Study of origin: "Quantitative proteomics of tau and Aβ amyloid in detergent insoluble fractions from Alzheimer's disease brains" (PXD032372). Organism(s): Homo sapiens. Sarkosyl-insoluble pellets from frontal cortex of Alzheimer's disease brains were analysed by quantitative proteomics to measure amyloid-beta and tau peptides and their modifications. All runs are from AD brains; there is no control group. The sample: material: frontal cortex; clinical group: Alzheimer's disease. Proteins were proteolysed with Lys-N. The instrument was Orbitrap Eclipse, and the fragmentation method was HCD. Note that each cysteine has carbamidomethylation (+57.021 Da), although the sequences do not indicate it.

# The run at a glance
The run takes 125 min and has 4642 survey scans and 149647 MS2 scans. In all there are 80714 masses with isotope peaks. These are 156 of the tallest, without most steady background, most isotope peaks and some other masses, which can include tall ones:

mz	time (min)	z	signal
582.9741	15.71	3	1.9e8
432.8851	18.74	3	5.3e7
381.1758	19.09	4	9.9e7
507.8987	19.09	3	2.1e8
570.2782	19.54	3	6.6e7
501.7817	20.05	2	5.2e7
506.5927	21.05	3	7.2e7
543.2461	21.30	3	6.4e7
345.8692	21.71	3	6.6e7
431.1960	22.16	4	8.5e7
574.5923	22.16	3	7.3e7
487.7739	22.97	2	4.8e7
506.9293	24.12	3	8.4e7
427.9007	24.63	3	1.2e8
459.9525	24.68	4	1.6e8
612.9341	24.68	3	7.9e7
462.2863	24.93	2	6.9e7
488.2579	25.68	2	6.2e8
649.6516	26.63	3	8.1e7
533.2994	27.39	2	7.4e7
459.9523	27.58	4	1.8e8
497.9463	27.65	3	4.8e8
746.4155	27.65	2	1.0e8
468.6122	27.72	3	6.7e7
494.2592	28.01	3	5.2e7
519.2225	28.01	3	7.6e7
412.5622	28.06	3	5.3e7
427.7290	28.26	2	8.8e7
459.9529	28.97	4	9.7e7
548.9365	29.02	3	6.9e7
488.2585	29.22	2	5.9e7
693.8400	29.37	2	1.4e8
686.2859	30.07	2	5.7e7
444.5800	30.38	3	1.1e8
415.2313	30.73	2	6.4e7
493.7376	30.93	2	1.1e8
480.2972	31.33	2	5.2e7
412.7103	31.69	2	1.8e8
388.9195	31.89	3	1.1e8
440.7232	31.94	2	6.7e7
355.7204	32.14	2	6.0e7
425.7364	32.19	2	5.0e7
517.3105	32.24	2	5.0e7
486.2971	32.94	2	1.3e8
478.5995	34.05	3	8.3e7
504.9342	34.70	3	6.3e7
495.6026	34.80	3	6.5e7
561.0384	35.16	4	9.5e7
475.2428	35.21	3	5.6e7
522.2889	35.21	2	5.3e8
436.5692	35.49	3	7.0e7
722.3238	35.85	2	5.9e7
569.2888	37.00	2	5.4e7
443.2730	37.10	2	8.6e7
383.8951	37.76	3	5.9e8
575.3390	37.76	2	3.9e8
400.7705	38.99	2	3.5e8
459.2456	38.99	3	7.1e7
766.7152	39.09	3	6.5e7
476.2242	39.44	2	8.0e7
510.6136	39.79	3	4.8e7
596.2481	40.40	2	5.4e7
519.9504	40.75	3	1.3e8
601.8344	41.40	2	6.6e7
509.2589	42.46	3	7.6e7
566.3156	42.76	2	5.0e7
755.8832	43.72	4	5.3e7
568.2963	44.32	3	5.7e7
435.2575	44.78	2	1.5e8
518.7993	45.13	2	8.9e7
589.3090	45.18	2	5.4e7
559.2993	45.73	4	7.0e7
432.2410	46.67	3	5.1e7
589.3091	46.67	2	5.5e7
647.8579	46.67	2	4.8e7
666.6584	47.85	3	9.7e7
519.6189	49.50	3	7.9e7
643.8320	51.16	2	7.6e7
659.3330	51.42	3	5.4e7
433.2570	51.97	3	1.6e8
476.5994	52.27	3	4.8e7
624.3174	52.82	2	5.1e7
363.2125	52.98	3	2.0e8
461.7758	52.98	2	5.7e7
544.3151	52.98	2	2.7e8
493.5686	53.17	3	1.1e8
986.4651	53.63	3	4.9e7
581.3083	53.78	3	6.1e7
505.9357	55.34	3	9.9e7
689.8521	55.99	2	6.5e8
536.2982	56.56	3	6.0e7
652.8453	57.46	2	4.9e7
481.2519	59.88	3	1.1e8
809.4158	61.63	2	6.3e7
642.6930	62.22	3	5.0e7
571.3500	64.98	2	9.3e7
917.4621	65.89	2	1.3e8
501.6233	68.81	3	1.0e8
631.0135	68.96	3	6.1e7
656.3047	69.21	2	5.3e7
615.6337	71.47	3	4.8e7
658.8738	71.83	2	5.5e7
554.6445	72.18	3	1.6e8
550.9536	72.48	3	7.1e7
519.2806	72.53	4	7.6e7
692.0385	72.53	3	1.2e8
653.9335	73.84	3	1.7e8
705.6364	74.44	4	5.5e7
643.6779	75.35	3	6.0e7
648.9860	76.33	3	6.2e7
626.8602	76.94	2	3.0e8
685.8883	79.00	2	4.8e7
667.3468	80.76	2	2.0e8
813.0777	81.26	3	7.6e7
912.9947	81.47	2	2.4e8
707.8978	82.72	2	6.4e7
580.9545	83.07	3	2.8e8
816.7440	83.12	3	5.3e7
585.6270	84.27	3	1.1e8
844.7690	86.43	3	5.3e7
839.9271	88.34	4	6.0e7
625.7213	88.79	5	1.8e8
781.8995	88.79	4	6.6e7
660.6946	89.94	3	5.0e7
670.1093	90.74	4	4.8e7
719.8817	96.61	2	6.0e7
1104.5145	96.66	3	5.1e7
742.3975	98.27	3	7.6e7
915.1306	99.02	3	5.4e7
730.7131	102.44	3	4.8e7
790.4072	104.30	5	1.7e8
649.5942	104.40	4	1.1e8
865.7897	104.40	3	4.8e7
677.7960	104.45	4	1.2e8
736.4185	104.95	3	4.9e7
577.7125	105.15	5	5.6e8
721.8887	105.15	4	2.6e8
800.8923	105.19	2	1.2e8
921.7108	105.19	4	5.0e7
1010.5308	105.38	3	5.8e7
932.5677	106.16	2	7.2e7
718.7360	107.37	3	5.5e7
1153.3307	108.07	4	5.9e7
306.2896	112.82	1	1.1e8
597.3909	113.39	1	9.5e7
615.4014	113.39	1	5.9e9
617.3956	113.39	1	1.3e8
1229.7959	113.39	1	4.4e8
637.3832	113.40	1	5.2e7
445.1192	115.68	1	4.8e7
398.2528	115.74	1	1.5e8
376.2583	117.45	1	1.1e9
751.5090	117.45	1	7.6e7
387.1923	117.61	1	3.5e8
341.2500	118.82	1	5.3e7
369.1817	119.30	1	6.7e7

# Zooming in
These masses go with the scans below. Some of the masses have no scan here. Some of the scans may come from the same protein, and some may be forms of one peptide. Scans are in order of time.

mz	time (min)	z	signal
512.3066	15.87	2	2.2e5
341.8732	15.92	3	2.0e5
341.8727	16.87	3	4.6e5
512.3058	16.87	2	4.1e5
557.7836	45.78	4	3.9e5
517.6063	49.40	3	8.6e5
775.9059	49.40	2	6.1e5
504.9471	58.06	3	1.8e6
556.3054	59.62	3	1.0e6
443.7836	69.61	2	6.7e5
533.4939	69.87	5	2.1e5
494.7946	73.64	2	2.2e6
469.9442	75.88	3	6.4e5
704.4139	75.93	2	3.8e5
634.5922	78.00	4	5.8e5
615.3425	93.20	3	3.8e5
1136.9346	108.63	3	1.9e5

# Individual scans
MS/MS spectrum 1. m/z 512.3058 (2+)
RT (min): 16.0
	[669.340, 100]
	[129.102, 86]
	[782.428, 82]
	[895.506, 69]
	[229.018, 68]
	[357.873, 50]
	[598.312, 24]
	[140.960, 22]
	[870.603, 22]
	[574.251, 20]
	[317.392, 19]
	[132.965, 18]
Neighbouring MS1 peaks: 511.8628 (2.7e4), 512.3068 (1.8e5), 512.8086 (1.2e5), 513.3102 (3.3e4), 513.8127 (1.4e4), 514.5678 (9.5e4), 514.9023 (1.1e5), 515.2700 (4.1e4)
Possible peptides:
  KLIAQGRHT, confident
Source protein: Acyl-coenzyme A thioesterase 13 (ACOT13, Q9NPJ3)
Matched peaks:
598.312 → y5
669.340 → y6
782.428 → y7
895.506 → y8

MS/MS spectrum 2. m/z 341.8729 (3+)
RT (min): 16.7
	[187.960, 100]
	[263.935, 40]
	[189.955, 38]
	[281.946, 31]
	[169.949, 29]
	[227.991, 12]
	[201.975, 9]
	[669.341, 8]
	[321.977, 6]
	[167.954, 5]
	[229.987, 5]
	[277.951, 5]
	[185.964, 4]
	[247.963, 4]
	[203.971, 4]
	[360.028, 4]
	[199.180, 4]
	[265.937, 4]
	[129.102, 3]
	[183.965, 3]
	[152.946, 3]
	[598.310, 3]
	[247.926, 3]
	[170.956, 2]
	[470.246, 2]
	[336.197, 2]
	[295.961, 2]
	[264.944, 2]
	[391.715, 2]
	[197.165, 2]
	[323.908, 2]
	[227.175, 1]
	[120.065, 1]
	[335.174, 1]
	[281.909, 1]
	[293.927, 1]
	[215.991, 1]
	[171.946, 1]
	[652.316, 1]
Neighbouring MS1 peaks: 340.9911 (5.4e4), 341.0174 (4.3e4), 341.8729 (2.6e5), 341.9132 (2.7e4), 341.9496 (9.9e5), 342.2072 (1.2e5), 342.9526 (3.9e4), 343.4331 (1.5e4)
Possible peptides:
  KLIAQGRHT, probable
Source protein: Acyl-coenzyme A thioesterase 13 (ACOT13, Q9NPJ3)
Matched peaks:
120.065 → y1
335.174 → y6++
336.197 → parent-NH3+++
391.715 → y7++
470.246 → y4
598.310 → y5
652.316 → y6-NH3
669.341 → y6

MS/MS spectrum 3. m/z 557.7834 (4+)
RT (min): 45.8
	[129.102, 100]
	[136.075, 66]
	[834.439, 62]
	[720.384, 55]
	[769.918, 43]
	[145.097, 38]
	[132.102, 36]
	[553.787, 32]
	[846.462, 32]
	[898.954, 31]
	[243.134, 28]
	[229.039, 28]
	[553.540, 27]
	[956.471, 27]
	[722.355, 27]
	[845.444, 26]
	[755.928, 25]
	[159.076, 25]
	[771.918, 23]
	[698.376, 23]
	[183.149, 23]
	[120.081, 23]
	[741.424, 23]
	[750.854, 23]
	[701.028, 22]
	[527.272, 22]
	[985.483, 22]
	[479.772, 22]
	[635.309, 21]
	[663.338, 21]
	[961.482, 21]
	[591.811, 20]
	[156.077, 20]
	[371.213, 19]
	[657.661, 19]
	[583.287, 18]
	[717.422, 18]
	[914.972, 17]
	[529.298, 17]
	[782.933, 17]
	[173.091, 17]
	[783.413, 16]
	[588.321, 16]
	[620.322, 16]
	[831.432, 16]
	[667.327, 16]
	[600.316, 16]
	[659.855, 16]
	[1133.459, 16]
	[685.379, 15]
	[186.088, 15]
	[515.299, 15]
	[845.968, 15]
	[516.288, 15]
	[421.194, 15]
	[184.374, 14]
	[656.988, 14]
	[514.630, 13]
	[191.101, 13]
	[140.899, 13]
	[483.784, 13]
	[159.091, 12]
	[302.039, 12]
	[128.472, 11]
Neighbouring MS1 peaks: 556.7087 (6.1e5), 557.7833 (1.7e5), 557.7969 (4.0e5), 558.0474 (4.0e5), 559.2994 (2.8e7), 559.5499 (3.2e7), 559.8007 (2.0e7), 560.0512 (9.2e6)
Possible peptides:
  KRIVEN[+0.9840]GQERVEVEEDGQL, probable
Source protein: Isoform B of DnaJ homolog subfamily B member 6 (DNAJB6, O75190-2) (or a close relative)
Matched peaks:
132.102 → y1
243.134 → y2-NH3
371.213 → b6++
656.988 → b17+++
720.384 → b12++
741.424 → b6
769.918 → b13++
834.439 → b14++
898.954 → b15++
956.471 → b16++

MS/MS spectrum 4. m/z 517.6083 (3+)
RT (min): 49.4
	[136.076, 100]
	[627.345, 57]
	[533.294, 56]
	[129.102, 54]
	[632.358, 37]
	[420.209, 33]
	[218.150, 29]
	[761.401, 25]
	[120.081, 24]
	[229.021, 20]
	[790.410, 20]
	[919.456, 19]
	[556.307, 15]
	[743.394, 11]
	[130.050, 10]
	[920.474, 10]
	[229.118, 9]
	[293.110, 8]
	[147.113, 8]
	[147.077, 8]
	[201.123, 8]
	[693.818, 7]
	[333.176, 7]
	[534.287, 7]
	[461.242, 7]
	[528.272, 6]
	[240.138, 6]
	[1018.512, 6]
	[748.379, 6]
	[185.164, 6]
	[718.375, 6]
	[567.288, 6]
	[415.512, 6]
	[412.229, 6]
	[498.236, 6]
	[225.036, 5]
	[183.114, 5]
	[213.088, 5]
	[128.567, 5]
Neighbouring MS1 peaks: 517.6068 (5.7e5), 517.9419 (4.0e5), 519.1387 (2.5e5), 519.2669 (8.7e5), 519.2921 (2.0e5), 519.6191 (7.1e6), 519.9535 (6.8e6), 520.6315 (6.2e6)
Possible peptides:
  KQVAEAYEVLSDAK, confident
Source protein: Isoform B of DnaJ homolog subfamily B member 6 (DNAJB6, O75190-2) (or a close relative)
Matched peaks:
120.081 → b2-H2O++
129.102 → y1-H2O
136.076 → Y immonium
147.113 → y1
201.123 → y2-NH3
218.150 → y2
229.118 → internal EV
240.138 → b2-NH3
293.110 → internal YE
333.176 → y3
420.209 → y4
533.294 → y5
556.307 → b5
627.345 → b6
632.358 → y6
743.394 → y7-H2O
761.401 → y7
790.410 → b7
919.456 → b8
1018.512 → b9

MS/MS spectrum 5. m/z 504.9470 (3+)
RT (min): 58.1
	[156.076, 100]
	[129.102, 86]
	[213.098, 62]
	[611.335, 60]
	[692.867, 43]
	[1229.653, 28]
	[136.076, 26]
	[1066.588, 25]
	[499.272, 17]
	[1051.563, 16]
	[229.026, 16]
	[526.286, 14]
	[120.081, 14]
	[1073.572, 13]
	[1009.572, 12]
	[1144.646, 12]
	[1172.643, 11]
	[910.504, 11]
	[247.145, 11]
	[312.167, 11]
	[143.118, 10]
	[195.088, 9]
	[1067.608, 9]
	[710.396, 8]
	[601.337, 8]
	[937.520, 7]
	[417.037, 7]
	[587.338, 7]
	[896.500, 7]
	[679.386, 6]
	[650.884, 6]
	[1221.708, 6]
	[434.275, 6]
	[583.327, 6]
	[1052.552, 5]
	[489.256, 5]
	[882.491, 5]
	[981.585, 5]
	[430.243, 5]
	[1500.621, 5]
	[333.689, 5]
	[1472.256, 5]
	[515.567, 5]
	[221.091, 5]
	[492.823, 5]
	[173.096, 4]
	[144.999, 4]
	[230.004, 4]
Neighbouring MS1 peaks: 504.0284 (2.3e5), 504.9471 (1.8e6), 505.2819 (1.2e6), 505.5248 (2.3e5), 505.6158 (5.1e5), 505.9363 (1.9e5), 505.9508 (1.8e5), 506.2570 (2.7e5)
Possible peptides:
  KYGINNIRELVGH, confident
Source protein: Phenylalanine--tRNA ligase alpha subunit (FARSA, Q9Y285)
Matched peaks:
136.076 → Y immonium
156.076 → y1
195.088 → y2-H2O
213.098 → y2
221.091 → internal YG
312.167 → y3
499.272 → parent-NH3+++
526.286 → y9++
601.337 → b10++
611.335 → y11++
679.386 → b12++
692.867 → y12++
710.396 → y6
937.520 → y8
1051.563 → y9

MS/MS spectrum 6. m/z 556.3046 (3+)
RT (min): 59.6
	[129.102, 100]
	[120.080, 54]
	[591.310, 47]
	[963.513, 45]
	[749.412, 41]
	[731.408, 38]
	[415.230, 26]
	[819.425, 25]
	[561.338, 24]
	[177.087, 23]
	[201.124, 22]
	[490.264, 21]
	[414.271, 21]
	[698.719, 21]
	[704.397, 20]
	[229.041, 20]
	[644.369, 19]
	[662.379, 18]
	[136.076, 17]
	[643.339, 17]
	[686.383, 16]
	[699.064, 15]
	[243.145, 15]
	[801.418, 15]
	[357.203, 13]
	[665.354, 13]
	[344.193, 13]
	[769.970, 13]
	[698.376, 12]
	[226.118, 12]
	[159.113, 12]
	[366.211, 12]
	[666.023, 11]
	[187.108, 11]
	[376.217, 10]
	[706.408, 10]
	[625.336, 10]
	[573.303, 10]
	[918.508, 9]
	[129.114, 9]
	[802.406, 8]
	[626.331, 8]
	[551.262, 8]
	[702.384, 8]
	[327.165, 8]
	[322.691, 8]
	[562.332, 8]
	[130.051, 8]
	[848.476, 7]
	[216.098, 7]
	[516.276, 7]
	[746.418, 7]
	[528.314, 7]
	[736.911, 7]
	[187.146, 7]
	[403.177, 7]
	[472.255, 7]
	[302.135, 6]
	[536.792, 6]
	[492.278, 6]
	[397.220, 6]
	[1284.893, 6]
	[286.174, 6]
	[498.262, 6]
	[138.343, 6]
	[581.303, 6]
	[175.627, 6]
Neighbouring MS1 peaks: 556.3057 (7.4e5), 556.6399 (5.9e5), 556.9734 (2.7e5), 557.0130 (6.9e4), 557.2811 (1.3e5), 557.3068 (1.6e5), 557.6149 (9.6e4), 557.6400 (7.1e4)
Possible peptides:
  KTLAFTSVDLTNKATG, confident
Source protein: Acyl-coenzyme A thioesterase 13 (ACOT13, Q9NPJ3)
Matched peaks:
120.080 → F immonium
159.113 → internal SV-CO
177.087 → y2
187.108 → internal SV
216.098 → internal TN
243.145 → internal NK
286.174 → internal TLA
302.135 → internal SVD
322.691 → b6-H2O++
344.193 → y7-NH3++
366.211 → b7-H2O++
376.217 → y4
414.271 → b4
415.230 → internal TNKA
472.255 → y5-H2O
490.264 → y5
561.338 → b5
573.303 → y6-H2O
591.310 → y6
644.369 → b6-H2O
662.379 → b6
686.383 → y7-H2O
704.397 → y7
731.408 → b7-H2O
736.911 → b14-H2O++
749.412 → b7
801.418 → y8-H2O
802.406 → y8-NH3
819.425 → y8
848.476 → b8
963.513 → b9

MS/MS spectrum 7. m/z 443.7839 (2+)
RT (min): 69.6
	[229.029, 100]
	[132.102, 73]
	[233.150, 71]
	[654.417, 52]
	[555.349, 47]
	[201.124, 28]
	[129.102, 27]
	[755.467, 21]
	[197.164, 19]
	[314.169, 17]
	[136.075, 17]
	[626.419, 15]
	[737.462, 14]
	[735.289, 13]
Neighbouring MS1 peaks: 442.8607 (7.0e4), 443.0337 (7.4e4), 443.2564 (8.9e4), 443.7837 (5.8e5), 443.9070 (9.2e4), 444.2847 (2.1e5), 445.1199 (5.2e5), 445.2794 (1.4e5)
Possible peptides:
  KLLAEVTL, likely
Source protein: Phenylalanine--tRNA ligase alpha subunit (FARSA, Q9Y285), if the peptide is right
Matched peaks:
132.102 → y1
201.124 → internal VT
233.150 → y2
314.169 → internal LAE
555.349 → b5
626.419 → a6
654.417 → b6
737.462 → b7-H2O
755.467 → b7

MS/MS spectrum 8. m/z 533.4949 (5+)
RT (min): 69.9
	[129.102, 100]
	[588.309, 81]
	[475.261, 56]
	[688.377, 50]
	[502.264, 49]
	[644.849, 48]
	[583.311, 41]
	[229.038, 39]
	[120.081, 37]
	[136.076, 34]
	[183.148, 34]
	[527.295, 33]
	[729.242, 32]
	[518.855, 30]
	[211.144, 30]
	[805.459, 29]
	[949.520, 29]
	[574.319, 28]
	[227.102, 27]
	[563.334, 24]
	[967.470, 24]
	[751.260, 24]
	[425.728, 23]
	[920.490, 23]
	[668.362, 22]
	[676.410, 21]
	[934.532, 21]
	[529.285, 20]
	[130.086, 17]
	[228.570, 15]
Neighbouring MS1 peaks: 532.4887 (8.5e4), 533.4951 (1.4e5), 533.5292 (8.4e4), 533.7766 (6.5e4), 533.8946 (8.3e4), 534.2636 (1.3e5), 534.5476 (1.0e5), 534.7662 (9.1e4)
Possible peptides:
  KGHRIEEVPELPLVVEDKVEGYK, probable
Source protein: Large ribosomal subunit protein uL4 (RPL4, P36578)
Matched peaks:
129.102 → y1-H2O
130.086 → y1-NH3
136.076 → Y immonium
425.728 → b7++
475.261 → b8++
583.311 → y10++
588.309 → b10++
644.849 → b11++
688.377 → y12++
949.520 → b8
967.470 → y8

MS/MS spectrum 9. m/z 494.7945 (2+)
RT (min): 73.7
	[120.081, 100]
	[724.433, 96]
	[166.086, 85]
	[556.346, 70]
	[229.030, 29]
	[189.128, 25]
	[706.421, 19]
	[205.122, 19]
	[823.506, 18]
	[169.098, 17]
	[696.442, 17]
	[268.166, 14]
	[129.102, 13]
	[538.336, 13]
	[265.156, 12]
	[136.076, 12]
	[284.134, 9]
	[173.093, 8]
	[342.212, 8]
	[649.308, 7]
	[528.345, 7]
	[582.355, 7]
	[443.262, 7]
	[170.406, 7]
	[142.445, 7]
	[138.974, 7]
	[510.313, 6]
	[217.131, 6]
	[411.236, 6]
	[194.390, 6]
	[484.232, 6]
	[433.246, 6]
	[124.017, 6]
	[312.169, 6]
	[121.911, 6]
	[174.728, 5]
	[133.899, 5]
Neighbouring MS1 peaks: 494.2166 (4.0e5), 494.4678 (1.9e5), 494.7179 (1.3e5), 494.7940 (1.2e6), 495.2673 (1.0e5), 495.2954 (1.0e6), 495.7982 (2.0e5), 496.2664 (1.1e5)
Possible peptides:
  KNVTLPAVF, confident
Source protein: Large ribosomal subunit protein uL4 (RPL4, P36578)
Matched peaks:
120.081 → F immonium
166.086 → y1
169.098 → internal PA
265.156 → y2
268.166 → internal PAV
342.212 → b3
433.246 → y4
443.262 → b4
538.336 → b5-H2O
556.346 → b5
696.442 → a7
706.421 → b7-H2O
724.433 → b7
823.506 → b8

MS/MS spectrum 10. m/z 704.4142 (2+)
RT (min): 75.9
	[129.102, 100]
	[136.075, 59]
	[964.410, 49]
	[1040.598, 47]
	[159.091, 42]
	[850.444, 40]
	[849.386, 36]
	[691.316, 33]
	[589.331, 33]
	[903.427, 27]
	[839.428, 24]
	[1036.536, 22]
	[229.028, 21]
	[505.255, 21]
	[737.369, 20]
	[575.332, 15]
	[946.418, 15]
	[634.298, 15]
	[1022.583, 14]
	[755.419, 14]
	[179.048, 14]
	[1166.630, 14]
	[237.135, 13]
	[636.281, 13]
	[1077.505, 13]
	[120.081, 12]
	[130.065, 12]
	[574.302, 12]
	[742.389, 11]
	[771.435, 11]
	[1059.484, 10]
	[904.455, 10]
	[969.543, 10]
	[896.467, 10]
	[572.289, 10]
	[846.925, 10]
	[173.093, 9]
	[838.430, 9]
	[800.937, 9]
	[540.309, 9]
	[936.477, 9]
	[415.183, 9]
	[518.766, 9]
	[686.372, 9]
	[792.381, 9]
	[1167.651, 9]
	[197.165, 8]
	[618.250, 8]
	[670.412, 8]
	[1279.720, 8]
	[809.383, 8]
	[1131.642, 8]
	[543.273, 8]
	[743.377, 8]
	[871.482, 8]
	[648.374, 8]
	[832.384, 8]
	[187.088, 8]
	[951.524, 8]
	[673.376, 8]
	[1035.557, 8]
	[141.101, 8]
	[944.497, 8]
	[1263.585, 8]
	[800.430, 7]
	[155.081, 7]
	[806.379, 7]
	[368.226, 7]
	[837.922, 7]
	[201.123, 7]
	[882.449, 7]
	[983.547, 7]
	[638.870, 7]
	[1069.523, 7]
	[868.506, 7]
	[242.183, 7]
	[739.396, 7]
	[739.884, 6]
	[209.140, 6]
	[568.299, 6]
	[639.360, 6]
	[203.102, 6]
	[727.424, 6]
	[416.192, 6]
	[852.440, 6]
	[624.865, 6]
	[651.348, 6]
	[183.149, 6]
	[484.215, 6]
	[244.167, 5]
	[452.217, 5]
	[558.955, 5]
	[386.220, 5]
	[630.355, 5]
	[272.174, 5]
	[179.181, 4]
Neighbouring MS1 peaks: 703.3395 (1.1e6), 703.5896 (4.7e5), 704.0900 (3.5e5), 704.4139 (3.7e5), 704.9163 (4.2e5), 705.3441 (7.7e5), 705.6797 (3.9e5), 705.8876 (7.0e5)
Possible peptides:
  KLGEDIVITAHVL, confident
Source protein: Acyl-coenzyme A thioesterase 13 (ACOT13, Q9NPJ3)
Matched peaks:
242.183 → b2
368.226 → y3
540.309 → y5
543.273 → b5
589.331 → b11++
630.355 → b12-NH3++
638.870 → b12++
727.424 → a7
755.419 → b7
868.506 → b8
951.524 → b9-H2O
969.543 → b9
1022.583 → b10-H2O
1040.598 → b10
1166.630 → y11
1279.720 → y12
Probably co-isolated: KVQAM[+15.9949]YIWIDGTGEGLRC/3 at m/z 705.01, with y1 179.048, y6 691.316, y8 849.386, b7 850.444, y9 964.410

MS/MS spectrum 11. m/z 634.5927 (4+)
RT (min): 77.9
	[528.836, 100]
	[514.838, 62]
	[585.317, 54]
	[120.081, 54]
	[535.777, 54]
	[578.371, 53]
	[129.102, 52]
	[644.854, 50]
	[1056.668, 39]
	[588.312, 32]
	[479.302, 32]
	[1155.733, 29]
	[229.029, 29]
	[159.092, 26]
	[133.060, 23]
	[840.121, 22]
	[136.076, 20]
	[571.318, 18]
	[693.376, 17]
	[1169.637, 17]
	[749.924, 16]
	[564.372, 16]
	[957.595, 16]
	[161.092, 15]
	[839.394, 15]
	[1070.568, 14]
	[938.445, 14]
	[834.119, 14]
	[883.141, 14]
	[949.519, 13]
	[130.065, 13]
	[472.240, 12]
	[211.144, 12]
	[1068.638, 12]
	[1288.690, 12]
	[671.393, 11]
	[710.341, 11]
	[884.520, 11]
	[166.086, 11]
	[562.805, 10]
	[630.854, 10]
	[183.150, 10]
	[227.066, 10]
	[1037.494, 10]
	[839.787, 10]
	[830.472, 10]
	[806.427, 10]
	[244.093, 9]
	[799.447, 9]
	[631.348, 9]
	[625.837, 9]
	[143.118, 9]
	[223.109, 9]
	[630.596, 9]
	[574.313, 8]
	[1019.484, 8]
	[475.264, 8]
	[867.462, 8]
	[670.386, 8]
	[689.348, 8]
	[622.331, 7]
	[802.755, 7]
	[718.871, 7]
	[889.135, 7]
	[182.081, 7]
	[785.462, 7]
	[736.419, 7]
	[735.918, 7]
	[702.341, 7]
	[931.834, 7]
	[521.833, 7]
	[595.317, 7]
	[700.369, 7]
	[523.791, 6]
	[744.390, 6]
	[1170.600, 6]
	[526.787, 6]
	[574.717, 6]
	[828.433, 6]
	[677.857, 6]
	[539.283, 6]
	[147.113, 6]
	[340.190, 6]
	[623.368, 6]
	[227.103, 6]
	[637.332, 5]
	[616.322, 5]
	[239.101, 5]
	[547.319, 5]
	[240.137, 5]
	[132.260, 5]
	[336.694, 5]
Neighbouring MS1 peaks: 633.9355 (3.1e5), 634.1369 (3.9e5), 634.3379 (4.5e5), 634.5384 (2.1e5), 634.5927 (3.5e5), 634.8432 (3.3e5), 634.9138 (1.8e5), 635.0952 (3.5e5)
Against scan 8, the neutral mass is about 128.10 Da lighter. The peaks in common include scan 8's b8, b8++, b10++ and b11++.
Possible peptides:
  KGHRIEEVPELPLVVEDKVEGY, confident
Source protein: Large ribosomal subunit protein uL4 (RPL4, P36578)
Matched peaks:
136.076 → Y immonium
182.081 → y1
239.101 → y2
475.264 → b8++
523.791 → b9++
588.312 → b10++
595.317 → y5
644.854 → b11++
693.376 → b12++
710.341 → y6
749.924 → b13++
799.447 → b14++
938.445 → y8
949.519 → b8
1288.690 → b11

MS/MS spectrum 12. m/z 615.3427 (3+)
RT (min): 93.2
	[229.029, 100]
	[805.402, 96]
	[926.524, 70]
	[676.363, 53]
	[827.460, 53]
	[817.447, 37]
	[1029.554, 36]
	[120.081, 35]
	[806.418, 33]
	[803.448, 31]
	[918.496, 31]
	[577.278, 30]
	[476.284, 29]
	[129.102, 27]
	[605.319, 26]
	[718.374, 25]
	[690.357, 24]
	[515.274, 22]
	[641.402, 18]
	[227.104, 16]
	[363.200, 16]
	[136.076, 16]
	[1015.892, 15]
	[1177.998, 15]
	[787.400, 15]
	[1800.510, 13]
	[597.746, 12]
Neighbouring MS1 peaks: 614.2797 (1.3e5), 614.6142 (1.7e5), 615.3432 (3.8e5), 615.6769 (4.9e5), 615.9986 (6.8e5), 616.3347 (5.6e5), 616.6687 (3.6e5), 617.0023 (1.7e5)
Possible peptides:
  KSLQALGEVIEAELRST, confident
Source protein: Phenylalanine--tRNA ligase alpha subunit (FARSA, Q9Y285)
Matched peaks:
363.200 → y3
476.284 → y4
605.319 → y5
641.402 → b6
676.363 → y6
787.400 → y7-H2O
805.402 → y7
806.418 → y15-NH3++
827.460 → b8
918.496 → y8
926.524 → b9
Probably co-isolated: KALFEEVPELLTEAEK/3 at m/z 616.00, with b6 718.374, y7 803.448, b7 817.447, y9 1029.554

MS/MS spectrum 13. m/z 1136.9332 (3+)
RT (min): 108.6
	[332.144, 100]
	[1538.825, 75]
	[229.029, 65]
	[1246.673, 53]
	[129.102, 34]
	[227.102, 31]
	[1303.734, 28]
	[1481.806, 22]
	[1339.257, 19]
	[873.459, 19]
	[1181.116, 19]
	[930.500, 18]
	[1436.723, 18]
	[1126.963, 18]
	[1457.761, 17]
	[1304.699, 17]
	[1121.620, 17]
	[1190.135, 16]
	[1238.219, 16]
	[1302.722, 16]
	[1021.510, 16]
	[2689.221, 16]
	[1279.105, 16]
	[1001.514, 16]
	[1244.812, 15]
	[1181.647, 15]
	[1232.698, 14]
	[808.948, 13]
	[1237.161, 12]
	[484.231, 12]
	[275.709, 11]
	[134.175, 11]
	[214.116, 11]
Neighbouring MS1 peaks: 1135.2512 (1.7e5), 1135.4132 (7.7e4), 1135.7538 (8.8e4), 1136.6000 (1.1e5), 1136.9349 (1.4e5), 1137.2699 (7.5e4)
Possible peptides: unidentified

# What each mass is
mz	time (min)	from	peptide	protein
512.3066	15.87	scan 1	KLIAQGRHT	ACOT13
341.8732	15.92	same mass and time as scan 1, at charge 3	KLIAQGRHT	ACOT13
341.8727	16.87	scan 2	KLIAQGRHT	ACOT13
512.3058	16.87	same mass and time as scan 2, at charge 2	KLIAQGRHT	ACOT13
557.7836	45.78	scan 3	KRIVEN[+0.9840]GQERVEVEEDGQL	DNAJB6 (or a close relative)
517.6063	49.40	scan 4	KQVAEAYEVLSDAK	DNAJB6 (or a close relative)
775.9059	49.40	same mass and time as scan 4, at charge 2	KQVAEAYEVLSDAK	DNAJB6 (or a close relative)
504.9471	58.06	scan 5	KYGINNIRELVGH	FARSA
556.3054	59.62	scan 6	KTLAFTSVDLTNKATG	ACOT13
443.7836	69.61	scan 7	KLLAEVTL (uncertain)	FARSA, if the peptide is right
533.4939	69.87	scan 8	KGHRIEEVPELPLVVEDKVEGYK	RPL4
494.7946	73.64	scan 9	KNVTLPAVF	RPL4
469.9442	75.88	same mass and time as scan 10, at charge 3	KLGEDIVITAHVL	ACOT13
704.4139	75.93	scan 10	KLGEDIVITAHVL	ACOT13
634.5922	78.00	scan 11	KGHRIEEVPELPLVVEDKVEGY	RPL4
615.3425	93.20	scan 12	KSLQALGEVIEAELRST	FARSA
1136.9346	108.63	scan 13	unlabelled	-

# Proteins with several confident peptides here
- Scans 1, 2, 6 and 10: 3 peptides of Acyl-coenzyme A thioesterase 13 (ACOT13, Q9NPJ3). These scans cover residues 95-107 and 111-135 of its 140 residues.
- Scans 3 and 4: 2 peptides of Isoform B of DnaJ homolog subfamily B member 6 (DNAJB6, O75190-2). These scans cover residues 47-60 and 206-224 of its 241 residues. Each could also come from a close relative.
- Scans 5 and 12: 2 peptides of Phenylalanine--tRNA ligase alpha subunit (FARSA, Q9Y285). These scans cover residues 42-58 and 468-480 of its 508 residues. Scan 7 may belong here too.
- Scans 8, 9 and 11: 3 peptides of Large ribosomal subunit protein uL4 (RPL4, P36578). These scans cover residues 20-28 and 140-162 of its 427 residues.